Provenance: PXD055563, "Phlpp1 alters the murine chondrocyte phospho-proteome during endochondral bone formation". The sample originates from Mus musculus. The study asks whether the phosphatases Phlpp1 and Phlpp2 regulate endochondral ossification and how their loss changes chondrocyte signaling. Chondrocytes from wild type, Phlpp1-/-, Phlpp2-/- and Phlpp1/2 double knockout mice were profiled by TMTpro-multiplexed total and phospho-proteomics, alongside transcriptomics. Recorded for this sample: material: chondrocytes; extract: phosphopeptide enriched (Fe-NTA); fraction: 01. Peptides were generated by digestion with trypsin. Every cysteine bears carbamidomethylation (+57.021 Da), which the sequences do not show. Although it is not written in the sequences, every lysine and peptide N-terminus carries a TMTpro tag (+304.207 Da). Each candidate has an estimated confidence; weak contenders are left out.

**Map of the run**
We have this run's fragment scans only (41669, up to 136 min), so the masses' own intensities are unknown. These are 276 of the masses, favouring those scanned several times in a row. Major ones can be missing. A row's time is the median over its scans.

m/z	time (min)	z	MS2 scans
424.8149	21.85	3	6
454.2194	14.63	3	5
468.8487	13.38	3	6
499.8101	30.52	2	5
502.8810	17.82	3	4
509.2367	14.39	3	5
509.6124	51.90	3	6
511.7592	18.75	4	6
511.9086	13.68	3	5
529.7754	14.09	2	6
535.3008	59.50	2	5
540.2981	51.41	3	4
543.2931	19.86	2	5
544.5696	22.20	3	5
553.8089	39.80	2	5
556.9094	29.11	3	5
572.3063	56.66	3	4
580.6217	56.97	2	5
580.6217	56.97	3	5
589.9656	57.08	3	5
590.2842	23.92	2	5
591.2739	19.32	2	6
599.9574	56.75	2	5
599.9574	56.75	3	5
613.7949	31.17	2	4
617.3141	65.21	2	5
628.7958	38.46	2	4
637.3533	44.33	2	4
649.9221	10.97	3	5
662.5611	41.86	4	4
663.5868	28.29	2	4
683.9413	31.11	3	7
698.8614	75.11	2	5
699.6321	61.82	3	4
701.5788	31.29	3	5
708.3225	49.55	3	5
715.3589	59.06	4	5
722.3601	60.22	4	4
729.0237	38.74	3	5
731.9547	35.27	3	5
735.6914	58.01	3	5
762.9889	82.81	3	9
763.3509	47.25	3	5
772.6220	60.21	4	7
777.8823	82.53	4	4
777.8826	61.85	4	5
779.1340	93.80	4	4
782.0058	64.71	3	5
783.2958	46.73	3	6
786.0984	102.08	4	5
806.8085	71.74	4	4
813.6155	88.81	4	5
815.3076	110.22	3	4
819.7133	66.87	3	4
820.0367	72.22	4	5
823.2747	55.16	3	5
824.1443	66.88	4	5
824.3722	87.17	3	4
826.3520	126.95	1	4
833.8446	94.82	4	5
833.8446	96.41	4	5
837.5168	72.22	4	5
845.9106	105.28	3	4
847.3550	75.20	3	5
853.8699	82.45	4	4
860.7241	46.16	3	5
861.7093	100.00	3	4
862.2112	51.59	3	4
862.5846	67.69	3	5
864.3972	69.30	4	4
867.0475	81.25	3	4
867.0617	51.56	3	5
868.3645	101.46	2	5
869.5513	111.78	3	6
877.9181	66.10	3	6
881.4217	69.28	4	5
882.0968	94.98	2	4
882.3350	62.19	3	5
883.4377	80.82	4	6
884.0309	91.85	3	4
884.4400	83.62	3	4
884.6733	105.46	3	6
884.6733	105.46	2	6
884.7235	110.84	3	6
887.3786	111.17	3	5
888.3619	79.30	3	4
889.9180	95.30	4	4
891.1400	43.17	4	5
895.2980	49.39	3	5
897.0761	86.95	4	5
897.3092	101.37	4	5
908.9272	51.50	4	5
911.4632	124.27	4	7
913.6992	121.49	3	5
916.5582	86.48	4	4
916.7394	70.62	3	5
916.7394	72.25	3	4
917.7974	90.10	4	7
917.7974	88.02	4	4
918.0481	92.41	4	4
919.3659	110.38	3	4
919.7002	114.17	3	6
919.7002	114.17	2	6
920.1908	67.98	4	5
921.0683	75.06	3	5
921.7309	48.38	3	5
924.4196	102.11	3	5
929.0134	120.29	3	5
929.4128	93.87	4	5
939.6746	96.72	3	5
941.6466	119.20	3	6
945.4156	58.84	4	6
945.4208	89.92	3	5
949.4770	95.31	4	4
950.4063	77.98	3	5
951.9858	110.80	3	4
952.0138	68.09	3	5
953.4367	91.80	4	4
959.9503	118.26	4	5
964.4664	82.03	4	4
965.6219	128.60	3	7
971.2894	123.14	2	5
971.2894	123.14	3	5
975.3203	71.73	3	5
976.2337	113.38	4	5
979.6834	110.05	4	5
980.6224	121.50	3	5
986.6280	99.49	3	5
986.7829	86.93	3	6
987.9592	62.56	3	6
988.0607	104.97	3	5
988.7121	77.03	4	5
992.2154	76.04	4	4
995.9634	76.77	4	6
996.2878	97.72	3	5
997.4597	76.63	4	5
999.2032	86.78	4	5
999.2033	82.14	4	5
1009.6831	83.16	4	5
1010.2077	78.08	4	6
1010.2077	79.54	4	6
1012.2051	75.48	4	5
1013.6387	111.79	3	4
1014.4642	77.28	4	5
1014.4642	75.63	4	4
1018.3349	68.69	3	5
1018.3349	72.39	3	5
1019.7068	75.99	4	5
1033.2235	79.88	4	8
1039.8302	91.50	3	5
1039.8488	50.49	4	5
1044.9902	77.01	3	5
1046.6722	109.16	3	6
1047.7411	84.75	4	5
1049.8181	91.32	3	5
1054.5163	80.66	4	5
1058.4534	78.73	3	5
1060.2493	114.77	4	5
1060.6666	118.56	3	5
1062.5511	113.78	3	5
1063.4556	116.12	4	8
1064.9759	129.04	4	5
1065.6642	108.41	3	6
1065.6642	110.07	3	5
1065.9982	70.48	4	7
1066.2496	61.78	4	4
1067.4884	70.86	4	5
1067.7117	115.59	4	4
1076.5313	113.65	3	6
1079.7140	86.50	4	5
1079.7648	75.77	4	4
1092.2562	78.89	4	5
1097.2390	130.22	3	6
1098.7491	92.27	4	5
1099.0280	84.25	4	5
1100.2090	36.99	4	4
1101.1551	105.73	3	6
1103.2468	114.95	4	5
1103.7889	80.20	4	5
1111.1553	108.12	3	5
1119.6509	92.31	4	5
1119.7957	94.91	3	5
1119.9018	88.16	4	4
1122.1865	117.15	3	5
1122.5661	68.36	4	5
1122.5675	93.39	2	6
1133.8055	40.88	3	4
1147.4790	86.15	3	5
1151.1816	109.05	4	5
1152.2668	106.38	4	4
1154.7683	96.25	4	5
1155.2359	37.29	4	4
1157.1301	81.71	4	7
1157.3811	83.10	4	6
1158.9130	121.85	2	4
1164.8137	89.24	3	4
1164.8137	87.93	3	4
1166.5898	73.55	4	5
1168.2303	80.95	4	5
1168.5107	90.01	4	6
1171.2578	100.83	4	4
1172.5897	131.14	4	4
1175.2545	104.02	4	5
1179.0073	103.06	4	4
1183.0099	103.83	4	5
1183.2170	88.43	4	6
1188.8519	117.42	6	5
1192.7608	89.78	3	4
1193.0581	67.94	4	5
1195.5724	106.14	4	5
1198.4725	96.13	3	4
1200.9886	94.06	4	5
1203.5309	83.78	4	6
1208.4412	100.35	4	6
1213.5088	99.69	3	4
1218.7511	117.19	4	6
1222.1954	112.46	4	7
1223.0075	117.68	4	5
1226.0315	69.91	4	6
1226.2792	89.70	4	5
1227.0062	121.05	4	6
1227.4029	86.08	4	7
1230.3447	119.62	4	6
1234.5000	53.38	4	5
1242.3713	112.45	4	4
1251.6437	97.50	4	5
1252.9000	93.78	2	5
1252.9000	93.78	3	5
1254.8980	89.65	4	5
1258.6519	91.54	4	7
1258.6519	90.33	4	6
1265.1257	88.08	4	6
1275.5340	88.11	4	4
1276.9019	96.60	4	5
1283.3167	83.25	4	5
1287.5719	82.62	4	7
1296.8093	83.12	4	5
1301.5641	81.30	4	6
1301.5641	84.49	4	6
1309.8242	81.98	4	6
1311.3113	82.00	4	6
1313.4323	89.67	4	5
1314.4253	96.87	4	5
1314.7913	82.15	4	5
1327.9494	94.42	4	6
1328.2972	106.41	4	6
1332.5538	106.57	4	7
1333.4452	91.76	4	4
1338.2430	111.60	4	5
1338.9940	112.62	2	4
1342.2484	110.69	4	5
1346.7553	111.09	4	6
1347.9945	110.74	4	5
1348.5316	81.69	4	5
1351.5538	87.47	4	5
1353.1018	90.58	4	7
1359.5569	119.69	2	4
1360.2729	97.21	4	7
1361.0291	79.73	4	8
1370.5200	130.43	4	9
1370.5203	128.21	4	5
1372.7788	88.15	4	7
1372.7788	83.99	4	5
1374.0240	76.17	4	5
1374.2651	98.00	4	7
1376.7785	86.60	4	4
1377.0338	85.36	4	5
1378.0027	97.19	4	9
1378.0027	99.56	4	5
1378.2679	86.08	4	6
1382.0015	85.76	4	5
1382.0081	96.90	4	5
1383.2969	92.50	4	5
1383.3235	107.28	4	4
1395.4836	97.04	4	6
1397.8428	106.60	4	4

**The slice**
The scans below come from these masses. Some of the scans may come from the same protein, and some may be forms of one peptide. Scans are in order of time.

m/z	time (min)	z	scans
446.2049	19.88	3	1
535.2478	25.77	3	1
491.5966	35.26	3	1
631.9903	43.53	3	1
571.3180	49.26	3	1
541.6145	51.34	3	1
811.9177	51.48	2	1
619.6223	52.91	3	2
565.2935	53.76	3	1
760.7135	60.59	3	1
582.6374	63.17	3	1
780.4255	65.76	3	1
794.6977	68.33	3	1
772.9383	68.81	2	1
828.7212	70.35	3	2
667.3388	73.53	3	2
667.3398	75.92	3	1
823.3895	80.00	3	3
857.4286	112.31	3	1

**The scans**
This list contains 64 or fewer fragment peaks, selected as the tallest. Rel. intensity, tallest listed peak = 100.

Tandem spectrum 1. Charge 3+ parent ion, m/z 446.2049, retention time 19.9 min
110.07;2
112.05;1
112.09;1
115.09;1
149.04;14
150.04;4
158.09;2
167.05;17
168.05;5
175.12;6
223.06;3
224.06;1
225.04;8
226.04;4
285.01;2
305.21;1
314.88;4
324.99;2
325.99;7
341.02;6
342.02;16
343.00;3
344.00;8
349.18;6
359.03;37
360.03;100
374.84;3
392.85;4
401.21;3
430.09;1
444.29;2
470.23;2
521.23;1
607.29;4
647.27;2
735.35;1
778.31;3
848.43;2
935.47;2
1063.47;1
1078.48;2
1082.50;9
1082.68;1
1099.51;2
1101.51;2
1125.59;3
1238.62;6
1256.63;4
Ranking:
1. RMGS[Phospho]GDSSR: highly likely
Source protein: PHD finger protein 10 (Phf10, Q9D8M7)
What each peak is:
- 175.12: y1
- 349.18: y3
- 778.31: y8-H3PO4
- 647.27: y7-H3PO4
- 158.09: y1-NH3
- 112.09: imm(R-NH3)
- 521.23: y5
- 305.21: tag ion

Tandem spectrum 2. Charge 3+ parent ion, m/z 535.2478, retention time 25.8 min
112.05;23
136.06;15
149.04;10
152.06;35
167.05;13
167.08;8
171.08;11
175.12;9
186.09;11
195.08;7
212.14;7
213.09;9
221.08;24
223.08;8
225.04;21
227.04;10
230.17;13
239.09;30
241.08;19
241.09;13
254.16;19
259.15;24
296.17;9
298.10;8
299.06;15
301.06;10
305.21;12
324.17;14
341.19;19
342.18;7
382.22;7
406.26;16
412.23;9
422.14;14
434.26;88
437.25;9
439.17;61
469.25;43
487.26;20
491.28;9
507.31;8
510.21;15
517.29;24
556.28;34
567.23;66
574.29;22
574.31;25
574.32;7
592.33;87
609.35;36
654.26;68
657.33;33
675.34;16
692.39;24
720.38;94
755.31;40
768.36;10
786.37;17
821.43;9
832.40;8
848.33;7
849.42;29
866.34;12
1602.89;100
Ranking:
1. ETGQETSGAPRS[Phospho]: almost certain
Source protein: Isoform 2 of Cyclin-T2 (Ccnt2, Q7TQK0-2)
What each peak is:
- 720.38: b4
- 434.26: b1
- 592.33: b3
- 654.26: y6
- 567.23: y5
- 439.17: y3
- 469.25: y5-H3PO4
- 755.31: y7
- 556.28: y6-H3PO4
- 657.33: y7-H3PO4
- 849.42: b5
- 574.31: b3-H2O
- 692.39: a4
- 517.29: b2-H2O
- 254.16: int PR
- 341.19: y3-H3PO4
- 786.37: y8-H3PO4
- 406.26: a1
- 510.21: y4
- 422.14: y3-NH3
- 866.34: y8-H2O
- 305.21: tag ion
- 186.09: int GQ
- 821.43: a5
- 412.23: y4-H3PO4
- 507.31: a2
- 832.40: b5-NH3
- 382.22: int GAPR

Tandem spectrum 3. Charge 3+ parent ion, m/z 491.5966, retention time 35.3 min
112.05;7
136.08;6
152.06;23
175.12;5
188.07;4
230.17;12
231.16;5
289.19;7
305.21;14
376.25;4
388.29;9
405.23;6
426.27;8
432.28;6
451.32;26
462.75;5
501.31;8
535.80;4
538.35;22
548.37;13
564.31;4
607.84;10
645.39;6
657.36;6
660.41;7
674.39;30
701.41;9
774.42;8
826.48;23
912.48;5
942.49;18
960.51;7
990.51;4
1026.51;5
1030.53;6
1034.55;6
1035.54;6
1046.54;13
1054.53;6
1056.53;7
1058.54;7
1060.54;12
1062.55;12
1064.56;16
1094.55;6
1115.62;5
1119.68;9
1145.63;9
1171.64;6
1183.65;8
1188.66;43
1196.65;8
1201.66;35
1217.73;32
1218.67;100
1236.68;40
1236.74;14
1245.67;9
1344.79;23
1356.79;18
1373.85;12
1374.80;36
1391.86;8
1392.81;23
Ranking:
1. RGSS[Phospho]YSK: about even
2. RGS[Phospho]SYSK: less likely
The fragments leave the site open.
Source protein: Histone-lysine N-methyltransferase SETD2 (Setd2, E9Q5F9)
What each peak is under the best match:
- 674.39: b4-H3PO4
- 451.32: y1
- 538.35: y2
- 305.21: tag ion
- 701.41: y3
- 501.31: b2-NH3
- 136.08: imm(Y)
- 462.75: b6-H3PO4^2+
- 231.16: b1^2+

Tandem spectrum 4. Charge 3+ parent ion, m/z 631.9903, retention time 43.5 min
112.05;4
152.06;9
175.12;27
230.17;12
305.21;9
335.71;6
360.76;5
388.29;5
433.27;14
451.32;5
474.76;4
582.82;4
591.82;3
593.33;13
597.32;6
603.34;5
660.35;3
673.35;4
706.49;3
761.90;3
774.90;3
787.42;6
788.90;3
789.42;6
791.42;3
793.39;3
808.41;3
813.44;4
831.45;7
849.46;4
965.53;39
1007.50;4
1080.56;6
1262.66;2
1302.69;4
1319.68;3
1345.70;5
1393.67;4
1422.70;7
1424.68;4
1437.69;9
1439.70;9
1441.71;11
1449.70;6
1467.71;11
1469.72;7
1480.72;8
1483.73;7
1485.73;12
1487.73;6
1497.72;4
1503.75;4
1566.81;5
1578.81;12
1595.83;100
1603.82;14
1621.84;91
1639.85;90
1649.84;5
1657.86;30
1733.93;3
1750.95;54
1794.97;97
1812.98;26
Ranking:
1. QTS[Phospho]LDNEKDR: more likely than not
2. QT[Phospho]SLDNEKDR: less likely
The fragments leave the site open.
Source protein: Protein bicaudal D homolog 2 (Bicd2, Q921C5)
What each peak is under the best match:
- 965.53: y5
- 175.12: y1
- 433.27: b1
- 305.21: tag ion
- 831.45: b5-H3PO4
- 597.32: y7^2+
- 1080.56: y6
- 603.34: b3-H3PO4
- 474.76: y5-NH3^2+
- 791.42: int DNEK
- 1262.66: y8-H3PO4

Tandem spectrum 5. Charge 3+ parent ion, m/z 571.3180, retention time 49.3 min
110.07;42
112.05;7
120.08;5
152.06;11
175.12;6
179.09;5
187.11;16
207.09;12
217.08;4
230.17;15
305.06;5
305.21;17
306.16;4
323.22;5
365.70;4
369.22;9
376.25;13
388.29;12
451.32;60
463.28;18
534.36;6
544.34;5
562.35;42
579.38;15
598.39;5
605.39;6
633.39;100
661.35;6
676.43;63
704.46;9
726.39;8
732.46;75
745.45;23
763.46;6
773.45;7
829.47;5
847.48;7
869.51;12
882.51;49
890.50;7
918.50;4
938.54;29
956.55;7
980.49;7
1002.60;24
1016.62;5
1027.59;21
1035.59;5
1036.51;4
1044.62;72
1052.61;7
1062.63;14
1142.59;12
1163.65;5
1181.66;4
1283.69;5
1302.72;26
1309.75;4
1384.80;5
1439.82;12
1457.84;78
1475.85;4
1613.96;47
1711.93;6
Ranking:
1. ASVAVHS[Phospho]PQK: almost certain
Source protein: A-kinase anchor protein 10, mitochondrial (Akap10, O88845)
What each peak is:
- 633.39: b4
- 732.46: b5
- 676.43: y3
- 451.32: y1
- 882.51: y5-H3PO4
- 562.35: b3
- 110.07: imm(H)
- 938.54: b7-H3PO4
- 745.45: y4-H3PO4
- 463.28: b2
- 305.21: tag ion
- 187.11: int SV
- 579.38: y2
- 376.25: b1
- 869.51: b6
- 704.46: a5
- 980.49: y5
- 1052.61: y7-H3PO4
- 534.36: a3
- 1711.93: precursor
- 605.39: a4
- 305.06: int HS[Phospho]
- 1035.59: b8-H3PO4
- 544.34: b3-H2O
- 1163.65: b9-H3PO4
- 1036.51: b7

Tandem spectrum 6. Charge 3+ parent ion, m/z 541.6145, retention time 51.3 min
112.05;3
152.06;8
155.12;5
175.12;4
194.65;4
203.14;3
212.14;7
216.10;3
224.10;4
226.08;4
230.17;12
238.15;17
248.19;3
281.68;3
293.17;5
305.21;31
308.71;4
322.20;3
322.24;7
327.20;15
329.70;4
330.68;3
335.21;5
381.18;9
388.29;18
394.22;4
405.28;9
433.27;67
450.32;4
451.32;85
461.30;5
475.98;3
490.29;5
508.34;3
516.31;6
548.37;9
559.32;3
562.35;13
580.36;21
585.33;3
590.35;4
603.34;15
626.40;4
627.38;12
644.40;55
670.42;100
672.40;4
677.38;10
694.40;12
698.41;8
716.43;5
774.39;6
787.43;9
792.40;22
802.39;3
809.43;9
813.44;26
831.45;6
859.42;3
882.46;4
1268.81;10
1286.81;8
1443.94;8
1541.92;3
Ranking:
1. QT[Phospho]SLDNEK: about even
2. QTS[Phospho]LDNEK: about even
The fragments leave the site open.
Source protein: Protein bicaudal D homolog 2 (Bicd2, Q921C5)
What each peak is under the best match:
- 451.32: y1
- 433.27: b1
- 305.21: tag ion
- 792.40: y4-NH3
- 580.36: y2
- 603.34: b3-H3PO4
- 562.35: y2-H2O
- 694.40: y3
- 677.38: y3-NH3
- 405.28: a1
- 809.43: y4
- 516.31: b2-H3PO4
- 831.45: b5-H3PO4
- 716.43: b4-H3PO4
- 281.68: y2-H2O^2+

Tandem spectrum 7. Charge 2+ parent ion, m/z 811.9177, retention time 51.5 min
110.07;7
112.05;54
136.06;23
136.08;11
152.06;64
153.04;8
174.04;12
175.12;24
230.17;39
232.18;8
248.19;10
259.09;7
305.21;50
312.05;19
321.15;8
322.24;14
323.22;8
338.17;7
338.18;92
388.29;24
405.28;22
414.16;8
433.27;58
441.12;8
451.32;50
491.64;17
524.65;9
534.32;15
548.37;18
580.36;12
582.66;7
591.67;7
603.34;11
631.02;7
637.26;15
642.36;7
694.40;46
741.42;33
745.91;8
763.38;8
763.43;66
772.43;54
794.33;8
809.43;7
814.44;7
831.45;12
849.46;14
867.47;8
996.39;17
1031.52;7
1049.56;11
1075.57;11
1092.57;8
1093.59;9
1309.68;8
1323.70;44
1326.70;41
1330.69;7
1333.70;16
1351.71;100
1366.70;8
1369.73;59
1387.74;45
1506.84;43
Ranking:
1. QTS[Phospho]LDNEK: almost certain
Source protein: Protein bicaudal D homolog 2 (Bicd2, Q921C5)
What each peak is:
- 433.27: b1
- 451.32: y1
- 305.21: tag ion
- 694.40: y3
- 405.28: a1
- 534.32: b2
- 831.45: b5-H3PO4
- 580.36: y2
- 603.34: b3-H3PO4
- 809.43: y4

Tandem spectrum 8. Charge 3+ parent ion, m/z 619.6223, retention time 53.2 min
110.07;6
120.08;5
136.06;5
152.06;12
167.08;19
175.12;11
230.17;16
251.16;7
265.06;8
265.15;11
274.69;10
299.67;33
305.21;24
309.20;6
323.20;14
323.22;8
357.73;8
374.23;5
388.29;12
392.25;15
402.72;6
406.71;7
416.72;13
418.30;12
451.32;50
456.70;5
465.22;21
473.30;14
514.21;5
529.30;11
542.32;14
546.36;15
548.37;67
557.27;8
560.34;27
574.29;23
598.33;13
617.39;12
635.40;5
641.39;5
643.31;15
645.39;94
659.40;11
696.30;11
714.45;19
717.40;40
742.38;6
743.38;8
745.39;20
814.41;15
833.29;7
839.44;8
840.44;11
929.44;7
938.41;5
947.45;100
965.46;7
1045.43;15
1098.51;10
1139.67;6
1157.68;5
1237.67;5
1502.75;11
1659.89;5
Ranking:
1. SHS[Phospho]FSDPS[Phospho]PK: almost certain
Source protein: Mitogen-activated protein kinase kinase kinase kinase 4 (Map4k4, P97820)
What each peak is:
- 947.45: b6-H3PO4
- 548.37: y2
- 451.32: y1
- 299.67: b3-H3PO4^2+
- 305.21: tag ion
- 745.39: b4-H3PO4
- 714.45: y4-H3PO4
- 1045.43: b6
- 392.25: b1
- 598.33: b3-H3PO4
- 416.72: b5-H3PO4^2+
- 617.39: y3-H3PO4
- 529.30: b2
- 696.30: b3
- 265.15: b2^2+
- 274.69: y2^2+
- 265.06: int PS[Phospho]
- 357.73: y4-H3PO4^2+
- 406.71: y4^2+
- 309.20: y3-H3PO4^2+
- 110.07: imm(H)
- 514.21: b6-H2O^2+
- 120.08: imm(F)
- 456.70: b5-H2O^2+

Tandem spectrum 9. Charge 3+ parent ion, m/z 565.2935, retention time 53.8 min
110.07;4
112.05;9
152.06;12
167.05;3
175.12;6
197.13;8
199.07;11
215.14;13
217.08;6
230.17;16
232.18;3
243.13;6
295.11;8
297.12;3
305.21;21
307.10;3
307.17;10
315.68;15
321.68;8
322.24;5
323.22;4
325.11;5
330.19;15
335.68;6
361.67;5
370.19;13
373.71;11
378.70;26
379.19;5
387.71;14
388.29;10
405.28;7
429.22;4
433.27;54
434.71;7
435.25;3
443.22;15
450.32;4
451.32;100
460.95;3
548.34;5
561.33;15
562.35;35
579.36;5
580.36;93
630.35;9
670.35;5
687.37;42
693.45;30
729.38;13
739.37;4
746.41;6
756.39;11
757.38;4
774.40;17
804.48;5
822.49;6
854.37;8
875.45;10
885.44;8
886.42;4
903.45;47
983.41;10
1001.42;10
Ranking:
1. QQS[Phospho]GSELEK: almost certain
Source protein: Epidermal growth factor receptor kinase substrate 8-like protein 2 (Eps8l2, Q99K30)
What each peak is:
- 451.32: y1
- 580.36: y2
- 433.27: b1
- 903.45: b6-H3PO4
- 687.37: b4-H3PO4
- 562.35: y2-H2O
- 693.45: y3
- 305.21: tag ion
- 774.40: b5-H3PO4
- 561.33: b2
- 215.14: int EL-CO
- 199.07: int SE-H2O
- 1001.42: b6
- 983.41: b6-H2O
- 630.35: b3-H3PO4
- 854.37: b5-H2O
- 405.28: a1
- 822.49: y4
- 243.13: int EL
- 217.08: int SE
- 804.48: y4-H2O

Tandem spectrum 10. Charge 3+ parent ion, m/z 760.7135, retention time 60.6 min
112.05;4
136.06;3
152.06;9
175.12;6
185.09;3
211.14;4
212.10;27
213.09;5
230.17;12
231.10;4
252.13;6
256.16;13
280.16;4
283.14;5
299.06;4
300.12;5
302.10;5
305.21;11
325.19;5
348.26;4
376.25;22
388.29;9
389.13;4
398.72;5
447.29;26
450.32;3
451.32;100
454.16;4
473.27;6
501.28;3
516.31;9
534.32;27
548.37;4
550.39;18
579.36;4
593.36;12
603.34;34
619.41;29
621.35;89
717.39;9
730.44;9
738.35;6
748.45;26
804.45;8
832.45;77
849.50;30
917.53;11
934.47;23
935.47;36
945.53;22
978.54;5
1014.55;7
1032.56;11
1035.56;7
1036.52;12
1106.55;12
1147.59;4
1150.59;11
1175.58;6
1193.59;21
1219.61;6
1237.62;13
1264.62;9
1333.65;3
Ranking:
1. AASSPNLSN[Deamidated]GETES[Phospho]VK: highly likely
Source protein: Mitogen-activated protein kinase kinase kinase kinase 4 (Map4k4, P97820)
What each peak is:
- 451.32: y1
- 621.35: b4
- 832.45: b6
- 603.34: b4-H2O
- 849.50: y5-H3PO4
- 619.41: y3-H3PO4
- 534.32: b3
- 212.10: int PN
- 748.45: y4-H3PO4
- 447.29: b2
- 945.53: b7
- 376.25: b1
- 550.39: y2
- 1237.62: y9-H3PO4
- 593.36: a4
- 305.21: tag ion
- 917.53: a7
- 1150.59: y8-H3PO4
- 1032.56: b8
- 516.31: b3-H2O
- 717.39: y3
- 804.45: a6
- 1014.55: b8-H2O
- 1035.56: y7-H3PO4
- 978.54: y6-H3PO4
- 213.09: int ET-H2O
- 325.19: int PNL
- 302.10: int N[Deamidated]GE
- 348.26: a1
- 389.13: int SN[Deamidated]GE
- 231.10: int ET
- 1147.59: b9
- 185.09: int SP
- 1333.65: b11

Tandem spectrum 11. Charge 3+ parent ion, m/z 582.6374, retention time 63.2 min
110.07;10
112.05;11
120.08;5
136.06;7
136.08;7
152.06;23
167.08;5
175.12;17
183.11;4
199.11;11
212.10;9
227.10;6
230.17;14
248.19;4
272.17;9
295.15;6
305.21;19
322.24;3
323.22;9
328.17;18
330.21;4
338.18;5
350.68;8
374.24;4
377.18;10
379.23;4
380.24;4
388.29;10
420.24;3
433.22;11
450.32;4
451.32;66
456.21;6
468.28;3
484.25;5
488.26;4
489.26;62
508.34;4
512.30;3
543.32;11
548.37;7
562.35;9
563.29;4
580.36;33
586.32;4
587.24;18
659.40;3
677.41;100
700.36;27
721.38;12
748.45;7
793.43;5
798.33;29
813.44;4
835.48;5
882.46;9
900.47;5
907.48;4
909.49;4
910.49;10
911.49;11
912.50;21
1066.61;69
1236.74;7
Ranking:
1. S[Phospho]DPNLSAPEK: almost certain
Source protein: Dedicator of cytokinesis protein 4 (Dock4, P59764)
What each peak is:
- 677.41: y3
- 451.32: y1
- 489.26: b2-H3PO4
- 580.36: y2
- 798.33: b4
- 700.36: b4-H3PO4
- 305.21: tag ion
- 587.24: b2
- 199.11: int PE-CO
- 212.10: int PN
- 562.35: y2-H2O
- 748.45: y4
- 227.10: int PE
- 900.47: b6-H3PO4
- 835.48: y5
- 586.32: b3-H3PO4
- 330.21: y3-H2O^2+
- 813.44: b5-H3PO4
- 659.40: y3-H2O

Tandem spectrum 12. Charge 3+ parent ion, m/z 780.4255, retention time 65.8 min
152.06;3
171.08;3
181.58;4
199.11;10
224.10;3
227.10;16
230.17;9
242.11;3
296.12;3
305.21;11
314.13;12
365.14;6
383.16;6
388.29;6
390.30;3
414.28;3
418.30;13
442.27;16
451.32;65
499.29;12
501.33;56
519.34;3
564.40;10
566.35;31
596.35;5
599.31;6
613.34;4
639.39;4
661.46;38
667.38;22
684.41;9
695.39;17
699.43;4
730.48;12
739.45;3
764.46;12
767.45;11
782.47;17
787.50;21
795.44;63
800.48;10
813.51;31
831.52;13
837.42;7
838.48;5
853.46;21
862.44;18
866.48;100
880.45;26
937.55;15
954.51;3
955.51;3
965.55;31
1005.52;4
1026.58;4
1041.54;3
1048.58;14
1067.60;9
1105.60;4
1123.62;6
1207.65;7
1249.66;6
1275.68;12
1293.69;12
Ranking:
1. HGPAQAVTGTSVTS[Phospho]PIK: highly likely
Source protein: Isoform 2 of Cyclin-T2 (Ccnt2, Q7TQK0-2) (or a close relative)
What each peak is:
- 866.48: b6
- 451.32: y1
- 795.44: b5
- 661.46: y3
- 965.55: b7
- 667.38: b4
- 442.27: b1
- 937.55: a7
- 1048.58: b8-H2O
- 831.52: y5-H3PO4
- 499.29: b2
- 1293.69: b11-H2O
- 730.48: y4-H3PO4
- 305.21: tag ion
- 767.45: a5
- 564.40: y2
- 1123.62: b9
- 838.48: a6
- 596.35: b3
- 639.39: a4
- 1105.60: b9-H2O
- 414.28: a1

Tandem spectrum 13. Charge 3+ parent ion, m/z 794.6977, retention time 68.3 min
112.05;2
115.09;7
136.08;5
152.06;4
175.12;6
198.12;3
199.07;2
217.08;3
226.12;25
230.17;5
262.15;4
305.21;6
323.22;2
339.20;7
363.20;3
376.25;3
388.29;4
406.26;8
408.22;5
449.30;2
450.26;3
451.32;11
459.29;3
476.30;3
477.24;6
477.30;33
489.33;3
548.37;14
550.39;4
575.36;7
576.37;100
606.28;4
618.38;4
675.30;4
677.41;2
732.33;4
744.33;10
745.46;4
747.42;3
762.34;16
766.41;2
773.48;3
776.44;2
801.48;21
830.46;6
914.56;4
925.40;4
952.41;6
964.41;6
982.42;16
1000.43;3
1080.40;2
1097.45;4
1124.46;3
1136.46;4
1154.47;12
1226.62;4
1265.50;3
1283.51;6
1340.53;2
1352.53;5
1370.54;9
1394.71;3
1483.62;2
Ranking:
1. TAVPQLSEGDGYSS[Phospho]ENTSR: highly likely
2. TAVPQLSEGDGYS[Phospho]SENTSR: less likely
The fragments leave the site open.
Source protein: Histone-lysine N-methyltransferase SETD2 (Setd2, E9Q5F9)
What each peak is under the best match:
- 576.37: b3
- 477.30: b2
- 226.12: int PQ
- 801.48: b5
- 982.42: y9-H3PO4
- 762.34: y7-H3PO4
- 548.37: a3
- 1154.47: y11-H3PO4
- 1370.54: y13-H3PO4
- 406.26: b1
- 339.20: int PQL
- 477.24: y4
- 1283.51: y12-H3PO4
- 305.21: tag ion
- 175.12: y1
- 136.08: imm(Y)
- 925.40: y8-H3PO4
- 675.30: y6-H3PO4
- 914.56: b6
- 1097.45: y10-H3PO4
- 262.15: y2
- 606.28: y5
- 198.12: int PQ-CO
- 459.29: b2-H2O
- 217.08: int SE
- 363.20: y3
- 773.48: a5
- 449.30: a2
- 1483.62: y14-H3PO4
- 1080.40: y9
- 199.07: int SE-H2O

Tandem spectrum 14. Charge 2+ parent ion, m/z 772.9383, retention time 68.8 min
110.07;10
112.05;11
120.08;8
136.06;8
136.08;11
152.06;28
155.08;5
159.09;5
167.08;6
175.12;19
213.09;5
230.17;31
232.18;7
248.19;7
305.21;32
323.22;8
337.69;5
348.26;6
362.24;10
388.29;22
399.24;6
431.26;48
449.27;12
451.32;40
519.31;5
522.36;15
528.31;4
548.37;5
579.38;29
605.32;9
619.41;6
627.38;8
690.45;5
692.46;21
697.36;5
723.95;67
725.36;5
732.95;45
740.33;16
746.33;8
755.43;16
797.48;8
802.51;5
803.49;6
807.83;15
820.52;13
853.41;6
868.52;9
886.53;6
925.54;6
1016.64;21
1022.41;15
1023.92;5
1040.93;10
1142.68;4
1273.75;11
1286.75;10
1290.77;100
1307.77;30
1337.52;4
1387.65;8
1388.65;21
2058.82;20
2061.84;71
Ranking:
1. GS[Phospho]PVQLGAK: almost certain
Source protein: FYN-binding protein 1 (Fyb1, O35601)
What each peak is:
- 723.95: precursor-H3PO4^2+
- 431.26: b2-H3PO4
- 451.32: y1
- 305.21: tag ion
- 579.38: y3
- 692.46: y4
- 1016.64: y7
- 755.43: b5-H3PO4
- 522.36: y2
- 820.52: y5
- 362.24: b1
- 868.52: b6-H3PO4
- 627.38: b4-H3PO4
- 803.49: y5-NH3
- 925.54: b7-H3PO4
- 853.41: b5
- 697.36: a4
- 725.36: b4
- 528.31: b3-H3PO4

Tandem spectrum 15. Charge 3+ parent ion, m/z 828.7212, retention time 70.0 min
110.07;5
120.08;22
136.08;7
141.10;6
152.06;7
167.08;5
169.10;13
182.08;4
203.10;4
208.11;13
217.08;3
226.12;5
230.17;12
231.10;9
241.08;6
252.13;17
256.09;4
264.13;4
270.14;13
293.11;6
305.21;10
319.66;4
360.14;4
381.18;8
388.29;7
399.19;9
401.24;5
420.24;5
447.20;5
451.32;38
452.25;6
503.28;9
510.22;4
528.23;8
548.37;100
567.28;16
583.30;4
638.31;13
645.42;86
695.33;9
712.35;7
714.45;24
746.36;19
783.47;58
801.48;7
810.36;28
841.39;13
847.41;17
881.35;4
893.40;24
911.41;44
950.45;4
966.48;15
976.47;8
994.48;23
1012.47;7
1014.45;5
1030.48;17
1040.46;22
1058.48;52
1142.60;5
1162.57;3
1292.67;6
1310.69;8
Ranking:
1. M[Oxidation]DAGDTFPATEESS[Phospho]PPK: highly likely
Source protein: Histone-lysine N-methyltransferase SETD2 (Setd2, E9Q5F9)
What each peak is:
- 548.37: y2
- 645.42: y3
- 1058.48: b7
- 911.41: b6
- 451.32: y1
- 810.36: b5
- 893.40: b6-H2O
- 714.45: y4-H3PO4
- 994.48: b7-CH4SO
- 1040.46: b7-H2O
- 120.08: imm(F)
- 746.36: b5-CH4SO
- 1030.48: a7
- 847.41: b6-CH4SO
- 252.13: int PAT-H2O
- 567.28: b2
- 169.10: int PA
- 638.31: b3
- 270.14: int PAT
- 305.21: tag ion
- 399.19: int PATE
- 231.10: int TE
- 503.28: b2-CH4SO
- 695.33: b4
- 528.23: int PATEE
- 801.48: y5-H3PO4
- 452.25: b1
- 141.10: int PA-CO
- 401.24: y5-H3PO4^2+
- 360.14: int TEE
- 203.10: int TE-CO
- 217.08: int DT
- 1162.57: b9-CH4SO

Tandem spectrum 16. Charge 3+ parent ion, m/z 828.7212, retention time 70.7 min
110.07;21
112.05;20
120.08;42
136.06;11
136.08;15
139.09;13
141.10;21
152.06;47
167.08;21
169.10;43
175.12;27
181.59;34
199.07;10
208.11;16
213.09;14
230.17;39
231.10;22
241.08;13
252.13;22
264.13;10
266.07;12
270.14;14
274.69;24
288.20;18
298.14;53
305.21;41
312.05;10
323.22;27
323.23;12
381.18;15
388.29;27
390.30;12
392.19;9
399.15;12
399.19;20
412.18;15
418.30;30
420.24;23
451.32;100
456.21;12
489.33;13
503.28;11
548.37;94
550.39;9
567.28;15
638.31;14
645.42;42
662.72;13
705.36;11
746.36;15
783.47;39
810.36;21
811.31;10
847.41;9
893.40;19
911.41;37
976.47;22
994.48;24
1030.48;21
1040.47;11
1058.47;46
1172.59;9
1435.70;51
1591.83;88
Same precursor as scan 15. Shared peaks include scan 15's b2, b3, b5, b6, b7, y1, y2 and y3.
Ranking:
1. M[Oxidation]DAGDTFPATEESS[Phospho]PPK: more likely than not
2. M[Oxidation]DAGDTFPATEES[Phospho]SPPK: less likely
The fragments leave the site open.
Source protein: Histone-lysine N-methyltransferase SETD2 (Setd2, E9Q5F9)
What each peak is under the best match:
- 451.32: y1
- 548.37: y2
- 1058.47: b7
- 645.42: y3
- 120.08: imm(F)
- 305.21: tag ion
- 911.41: b6
- 323.22: y3^2+
- 994.48: b7-CH4SO
- 274.69: y2^2+
- 252.13: int PAT-H2O
- 1030.48: a7
- 810.36: b5
- 399.19: int PATE
- 893.40: b6-H2O
- 746.36: b5-CH4SO
- 567.28: b2
- 270.14: int PAT
- 638.31: b3
- 503.28: b2-CH4SO
- 1040.47: b7-H2O
- 847.41: b6-CH4SO

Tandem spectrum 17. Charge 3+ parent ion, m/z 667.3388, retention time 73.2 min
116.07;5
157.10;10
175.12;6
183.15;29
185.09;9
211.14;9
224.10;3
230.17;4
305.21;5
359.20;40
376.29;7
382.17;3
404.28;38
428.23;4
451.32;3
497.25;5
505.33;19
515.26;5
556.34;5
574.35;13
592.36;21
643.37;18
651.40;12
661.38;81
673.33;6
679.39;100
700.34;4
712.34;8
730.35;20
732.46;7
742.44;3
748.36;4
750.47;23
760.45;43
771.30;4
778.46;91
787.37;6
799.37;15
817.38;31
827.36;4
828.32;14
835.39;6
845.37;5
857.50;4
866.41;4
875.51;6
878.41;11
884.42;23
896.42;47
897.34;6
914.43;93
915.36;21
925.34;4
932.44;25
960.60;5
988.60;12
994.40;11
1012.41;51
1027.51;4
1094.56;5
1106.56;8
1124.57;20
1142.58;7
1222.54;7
Ranking:
1. VTSSVPLPSGGTSS[Phospho]PSR: highly likely
2. VTSSVPLPSGGTS[Phospho]SPSR: less likely
The fragments leave the site open.
Source protein: Sorting nexin-17 (Snx17, Q8BVL3)
What each peak is under the best match:
- 679.39: b4
- 914.43: y10-H3PO4
- 778.46: b5
- 661.38: b4-H2O
- 1012.41: y10
- 760.45: b5-H2O
- 359.20: y3
- 404.28: b1
- 817.38: y9-H3PO4
- 183.15: int PL-CO
- 750.47: a5
- 592.36: b3
- 915.36: y9
- 1124.57: y12-H3PO4
- 730.35: y8-H3PO4
- 505.33: b2
- 828.32: y8
- 574.35: b3-H2O
- 651.40: a4
- 988.60: b7
- 994.40: y10-H2O
- 157.10: int PS-CO
- 185.09: int PS
- 211.14: int PL
- 1222.54: y12
- 376.29: a1
- 175.12: y1
- 875.51: b6
- 897.34: y9-H2O
- 673.33: y7-H3PO4
- 515.26: y5-H3PO4
- 305.21: tag ion
- 960.60: a7
- 771.30: y7
- 857.50: b6-H2O
- 428.23: y4-H3PO4
- 1027.51: y11-H3PO4

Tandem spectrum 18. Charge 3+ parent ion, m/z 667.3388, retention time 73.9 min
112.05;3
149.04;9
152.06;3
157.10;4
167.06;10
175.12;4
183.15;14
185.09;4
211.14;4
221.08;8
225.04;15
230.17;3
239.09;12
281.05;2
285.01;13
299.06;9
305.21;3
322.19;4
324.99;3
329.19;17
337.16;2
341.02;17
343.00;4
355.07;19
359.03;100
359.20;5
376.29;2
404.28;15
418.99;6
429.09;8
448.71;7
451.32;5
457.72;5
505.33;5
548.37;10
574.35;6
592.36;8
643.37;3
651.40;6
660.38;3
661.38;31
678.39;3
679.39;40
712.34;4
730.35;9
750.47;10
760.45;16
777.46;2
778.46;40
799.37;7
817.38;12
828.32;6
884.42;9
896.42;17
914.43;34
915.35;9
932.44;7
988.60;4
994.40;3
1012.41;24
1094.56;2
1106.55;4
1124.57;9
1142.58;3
Same precursor as scan 17. Recurring here: scan 17's b4, b5, b7, y1, y3, y8, y9 and y10.
Ranking:
1. VTSSVPLPSGGTSS[Phospho]PSR: more likely than not
2. VTSSVPLPSGGTS[Phospho]SPSR: less likely
3. VTSSVPLPSGGT[Phospho]SSPSR: less likely
The fragments leave the site open.
Source protein: Sorting nexin-17 (Snx17, Q8BVL3)
What each peak is under the best match:
- 778.46: b5
- 679.39: b4
- 914.43: y10-H3PO4
- 661.38: b4-H2O
- 1012.41: y10
- 760.45: b5-H2O
- 404.28: b1
- 183.15: int PL-CO
- 817.38: y9-H3PO4
- 750.47: a5
- 1124.57: y12-H3PO4
- 730.35: y8-H3PO4
- 915.35: y9
- 592.36: b3
- 574.35: b3-H2O
- 828.32: y8
- 651.40: a4
- 505.33: b2
- 457.72: y10-H3PO4^2+
- 359.20: y3
- 988.60: b7
- 157.10: int PS-CO
- 211.14: int PL
- 175.12: y1
- 185.09: int PS
- 994.40: y10-H2O
- 305.21: tag ion
- 376.29: a1

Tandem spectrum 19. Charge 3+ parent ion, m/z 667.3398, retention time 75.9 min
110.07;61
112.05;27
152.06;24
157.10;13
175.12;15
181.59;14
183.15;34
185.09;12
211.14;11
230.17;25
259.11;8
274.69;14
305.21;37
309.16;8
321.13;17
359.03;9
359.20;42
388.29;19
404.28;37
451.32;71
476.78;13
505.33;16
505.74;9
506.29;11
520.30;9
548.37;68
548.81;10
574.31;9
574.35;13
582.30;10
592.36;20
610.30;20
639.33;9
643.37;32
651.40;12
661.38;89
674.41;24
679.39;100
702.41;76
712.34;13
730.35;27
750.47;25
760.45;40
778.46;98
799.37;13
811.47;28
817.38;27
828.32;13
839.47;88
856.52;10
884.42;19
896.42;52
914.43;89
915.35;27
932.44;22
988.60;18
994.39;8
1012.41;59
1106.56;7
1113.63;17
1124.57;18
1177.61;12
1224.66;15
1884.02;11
The same precursor as scan 17, but 3 min later. The peaks in common include scan 17's b4, b5, b7, y1, y3, y8, y9 and y10.
Ranking:
1. VTSSVPLPSGGTSS[Phospho]PSR: more likely than not
2. VTSSVPLPSGGTS[Phospho]SPSR: less likely
3. VTSSVPLPSGGT[Phospho]SSPSR: less likely
The fragments leave the site open.
Source protein: Sorting nexin-17 (Snx17, Q8BVL3)
What each peak is under the best match:
- 679.39: b4
- 778.46: b5
- 661.38: b4-H2O
- 914.43: y10-H3PO4
- 1012.41: y10
- 359.20: y3
- 760.45: b5-H2O
- 404.28: b1
- 305.21: tag ion
- 183.15: int PL-CO
- 730.35: y8-H3PO4
- 817.38: y9-H3PO4
- 915.35: y9
- 750.47: a5
- 592.36: b3
- 1124.57: y12-H3PO4
- 988.60: b7
- 505.33: b2
- 175.12: y1
- 828.32: y8
- 574.35: b3-H2O
- 157.10: int PS-CO
- 185.09: int PS
- 651.40: a4
- 211.14: int PL
- 994.39: y10-H2O

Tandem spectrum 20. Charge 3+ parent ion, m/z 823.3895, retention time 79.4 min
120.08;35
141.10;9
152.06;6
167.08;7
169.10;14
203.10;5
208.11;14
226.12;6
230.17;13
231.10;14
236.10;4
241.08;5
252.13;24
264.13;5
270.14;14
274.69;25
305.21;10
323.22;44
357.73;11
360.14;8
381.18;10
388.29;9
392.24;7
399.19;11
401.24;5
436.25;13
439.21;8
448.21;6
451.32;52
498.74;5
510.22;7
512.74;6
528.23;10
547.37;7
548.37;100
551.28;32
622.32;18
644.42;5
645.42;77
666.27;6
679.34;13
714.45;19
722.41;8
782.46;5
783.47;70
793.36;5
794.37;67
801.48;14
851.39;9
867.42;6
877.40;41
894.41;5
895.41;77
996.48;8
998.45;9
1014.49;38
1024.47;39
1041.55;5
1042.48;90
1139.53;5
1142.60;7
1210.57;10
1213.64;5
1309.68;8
Against scan 15, the neutral mass is about 16.00 Da lighter. Shared peaks include scan 15's y1, y2 and y3. Shifted by that mass: that scan's b1 to 436.25, b2 to 551.28, b3 to 622.32, b4 to 679.34, b5 to 794.37.
Ranking:
1. MDAGDTFPATEESS[Phospho]PPK: almost certain
Source protein: Histone-lysine N-methyltransferase SETD2 (Setd2, E9Q5F9)
What each peak is:
- 548.37: y2
- 1042.48: b7
- 895.41: b6
- 645.42: y3
- 794.37: b5
- 451.32: y1
- 323.22: y3^2+
- 877.40: b6-H2O
- 1024.47: b7-H2O
- 1014.49: a7
- 120.08: imm(F)
- 551.28: b2
- 274.69: y2^2+
- 252.13: int PAT-H2O
- 714.45: y4-H3PO4
- 622.32: b3
- 270.14: int PAT
- 169.10: int PA
- 801.48: y5-H3PO4
- 231.10: int TE
- 679.34: b4
- 436.25: b1
- 357.73: y4-H3PO4^2+
- 399.19: int PATE
- 528.23: int PATEE
- 305.21: tag ion
- 1210.57: b9
- 141.10: int PA-CO
- 360.14: int TEE
- 867.42: a6
- 203.10: int TE-CO
- 401.24: y5-H3PO4^2+
- 1139.53: b8

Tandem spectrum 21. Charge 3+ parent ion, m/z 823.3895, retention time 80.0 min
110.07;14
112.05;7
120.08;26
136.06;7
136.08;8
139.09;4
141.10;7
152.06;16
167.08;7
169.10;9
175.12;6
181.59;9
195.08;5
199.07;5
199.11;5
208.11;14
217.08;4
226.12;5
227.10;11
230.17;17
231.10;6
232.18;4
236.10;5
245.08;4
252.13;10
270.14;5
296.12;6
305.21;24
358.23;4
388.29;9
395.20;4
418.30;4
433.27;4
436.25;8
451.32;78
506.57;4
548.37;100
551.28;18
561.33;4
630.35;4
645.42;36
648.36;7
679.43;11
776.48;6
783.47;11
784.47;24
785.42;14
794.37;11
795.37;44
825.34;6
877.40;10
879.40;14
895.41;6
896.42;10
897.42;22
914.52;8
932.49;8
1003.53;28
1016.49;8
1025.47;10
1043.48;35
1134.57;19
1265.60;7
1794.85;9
The same precursor as scan 20. Recurring here: that scan's b1, b2, b5, b6, y1, y2 and y3.
Ranking:
1. MDAGDTFPATEESS[Phospho]PPK: about even
2. MDAGDTFPATEES[Phospho]SPPK: less likely
3. MDAGDTFPAT[Phospho]EESSPPK: less likely
The fragments leave the site open.
Source protein: Histone-lysine N-methyltransferase SETD2 (Setd2, E9Q5F9)
What each peak is under the best match:
- 548.37: y2
- 451.32: y1
- 645.42: y3
- 120.08: imm(F)
- 305.21: tag ion
- 551.28: b2
- 794.37: b5
- 252.13: int PAT-H2O
- 877.40: b6-H2O
- 436.25: b1
- 895.41: b6
- 270.14: int PAT

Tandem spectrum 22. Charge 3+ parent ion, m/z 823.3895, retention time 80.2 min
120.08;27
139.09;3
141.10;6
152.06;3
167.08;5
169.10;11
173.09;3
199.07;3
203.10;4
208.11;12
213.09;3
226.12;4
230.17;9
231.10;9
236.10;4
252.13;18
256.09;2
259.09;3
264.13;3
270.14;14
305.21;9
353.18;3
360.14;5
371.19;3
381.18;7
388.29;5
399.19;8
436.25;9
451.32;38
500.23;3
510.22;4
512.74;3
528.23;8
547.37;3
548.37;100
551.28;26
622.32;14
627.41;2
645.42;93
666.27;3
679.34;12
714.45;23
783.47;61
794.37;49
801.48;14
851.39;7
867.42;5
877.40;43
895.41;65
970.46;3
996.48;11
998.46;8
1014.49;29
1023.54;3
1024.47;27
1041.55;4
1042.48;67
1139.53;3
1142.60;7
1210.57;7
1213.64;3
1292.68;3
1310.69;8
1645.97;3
Same precursor as scan 20. Recurring here: that scan's b5, b6, b7, b8, b9, y1, y2 and y3.
Ranking:
1. MDAGDTFPATEESS[Phospho]PPK: highly likely
Source protein: Histone-lysine N-methyltransferase SETD2 (Setd2, E9Q5F9)
What each peak is:
- 548.37: y2
- 645.42: y3
- 1042.48: b7
- 895.41: b6
- 794.37: b5
- 877.40: b6-H2O
- 451.32: y1
- 1014.49: a7
- 120.08: imm(F)
- 1024.47: b7-H2O
- 551.28: b2
- 714.45: y4-H3PO4
- 252.13: int PAT-H2O
- 801.48: y5-H3PO4
- 270.14: int PAT
- 622.32: b3
- 679.34: b4
- 169.10: int PA
- 436.25: b1
- 231.10: int TE
- 305.21: tag ion
- 528.23: int PATEE
- 399.19: int PATE
- 1210.57: b9
- 141.10: int PA-CO
- 867.42: a6
- 360.14: int TEE
- 203.10: int TE-CO
- 1139.53: b8
- 259.09: int EE
- 213.09: int TE-H2O
- 173.09: int AT
- 627.41: y3-H2O

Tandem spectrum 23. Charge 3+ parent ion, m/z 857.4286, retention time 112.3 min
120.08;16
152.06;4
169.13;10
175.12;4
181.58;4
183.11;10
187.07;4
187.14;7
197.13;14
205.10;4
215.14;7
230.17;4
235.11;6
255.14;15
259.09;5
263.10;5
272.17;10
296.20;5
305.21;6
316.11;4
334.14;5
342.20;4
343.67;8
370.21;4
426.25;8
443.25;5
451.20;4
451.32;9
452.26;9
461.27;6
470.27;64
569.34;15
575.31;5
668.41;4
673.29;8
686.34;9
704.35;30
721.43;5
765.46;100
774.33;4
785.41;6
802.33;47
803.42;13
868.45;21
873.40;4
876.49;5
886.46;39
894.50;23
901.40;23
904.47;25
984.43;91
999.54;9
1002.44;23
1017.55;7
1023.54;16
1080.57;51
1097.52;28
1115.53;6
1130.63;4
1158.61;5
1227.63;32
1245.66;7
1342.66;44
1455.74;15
Ranking:
1. SS[Phospho]GGEVTLIDFGEEPVVPTPR: more likely than not
2. S[Phospho]SGGEVTLIDFGEEPVVPTPR: less likely
The fragments leave the site open.
Source protein: Activated CDC42 kinase 1 (Tnk2, O54967)
What each peak is under the best match:
- 765.46: y7
- 984.43: b7-H2O
- 470.27: y4
- 1080.57: y10
- 802.33: b5
- 1342.66: y12
- 1227.63: y11
- 704.35: b5-H3PO4
- 1097.52: b8-H2O
- 904.47: b7-H3PO4
- 894.50: y8
- 1002.44: b7
- 901.40: b6
- 120.08: imm(F)
- 1023.54: y9
- 569.34: y5
- 255.14: y2-NH3
- 1455.74: y13
- 197.13: int PV
- 803.42: b6-H3PO4
- 169.13: int PV-CO
- 272.17: y2
- 452.26: y4-H2O
- 673.29: b4
- 1245.66: b10-H3PO4
- 1017.55: b8-H3PO4
- 215.14: int TL
- 187.14: int TL-CO
- 305.21: tag ion
- 235.11: int DF-CO
- 461.27: b2-H3PO4
- 1115.53: b8
- 263.10: int DF
- 334.14: int FGE
- 296.20: int PVV
- 876.49: y8-H2O
- 575.31: b4-H3PO4
- 259.09: int EE
- 443.25: int EVTL
- 187.07: int GE
- 175.12: y1
- 342.20: int LID
- 873.40: a6
- 668.41: y6
- 316.11: int GEE
- 205.10: int FG
- 1130.63: b9-H3PO4
- 774.33: a5

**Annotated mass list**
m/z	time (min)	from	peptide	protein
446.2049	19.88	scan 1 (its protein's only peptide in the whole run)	RMGS[Phospho]GDSSR	Phf10 (rests on one peptide)
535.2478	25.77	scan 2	ETGQETSGAPRS[Phospho]	Ccnt2
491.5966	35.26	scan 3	RGSS[Phospho]YSK (site uncertain)	Setd2
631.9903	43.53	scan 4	QTS[Phospho]LDNEKDR (site uncertain)	Bicd2
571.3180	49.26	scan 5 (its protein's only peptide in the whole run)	ASVAVHS[Phospho]PQK	Akap10 (rests on one peptide)
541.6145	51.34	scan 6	QT[Phospho]SLDNEK (site uncertain)	Bicd2
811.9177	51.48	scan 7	QTS[Phospho]LDNEK	Bicd2
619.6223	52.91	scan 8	SHS[Phospho]FSDPS[Phospho]PK	Map4k4
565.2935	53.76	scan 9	QQS[Phospho]GSELEK	Eps8l2
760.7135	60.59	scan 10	AASSPNLSN[Deamidated]GETES[Phospho]VK	Map4k4
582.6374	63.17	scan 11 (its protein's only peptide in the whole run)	S[Phospho]DPNLSAPEK	Dock4 (rests on one peptide)
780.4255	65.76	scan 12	HGPAQAVTGTSVTS[Phospho]PIK	Ccnt2 (or a close relative)
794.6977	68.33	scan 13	TAVPQLSEGDGYSS[Phospho]ENTSR (site uncertain)	Setd2
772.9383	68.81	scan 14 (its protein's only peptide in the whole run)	GS[Phospho]PVQLGAK	Fyb1 (rests on one peptide)
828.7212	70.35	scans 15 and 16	M[Oxidation]DAGDTFPATEESS[Phospho]PPK	Setd2
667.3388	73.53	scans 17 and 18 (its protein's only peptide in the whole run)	VTSSVPLPSGGTSS[Phospho]PSR (site uncertain)	Snx17 (rests on one peptide)
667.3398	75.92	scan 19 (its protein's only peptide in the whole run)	VTSSVPLPSGGTSS[Phospho]PSR (site uncertain)	Snx17 (rests on one peptide)
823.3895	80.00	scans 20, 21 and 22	MDAGDTFPATEESS[Phospho]PPK	Setd2
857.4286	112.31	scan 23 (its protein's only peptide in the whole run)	SS[Phospho]GGEVTLIDFGEEPVVPTPR (site uncertain)	Tnk2 (rests on one peptide)

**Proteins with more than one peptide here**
- Scans 2 and 12: 2 peptides of Isoform 2 of Cyclin-T2 (Ccnt2, Q7TQK0-2). These scans cover residues 464-480 and 646-657 of its 657 residues. 1 of the peptides could also come from a close relative.
- Scans 3, 13, 15, 16, 20, 21 and 22: 3 peptides of Histone-lysine N-methyltransferase SETD2 (Setd2, E9Q5F9). These scans cover residues 119-135, 541-547 and 1806-1824 of its 2537 residues.
- Scans 4, 6 and 7: 2 peptides of Protein bicaudal D homolog 2 (Bicd2, Q921C5). These scans cover residues 409-418 of its 820 residues.
- Scans 8 and 10: 2 peptides of Mitogen-activated protein kinase kinase kinase kinase 4 (Map4k4, P97820). These scans cover residues 554-563 and 792-807 of its 1233 residues.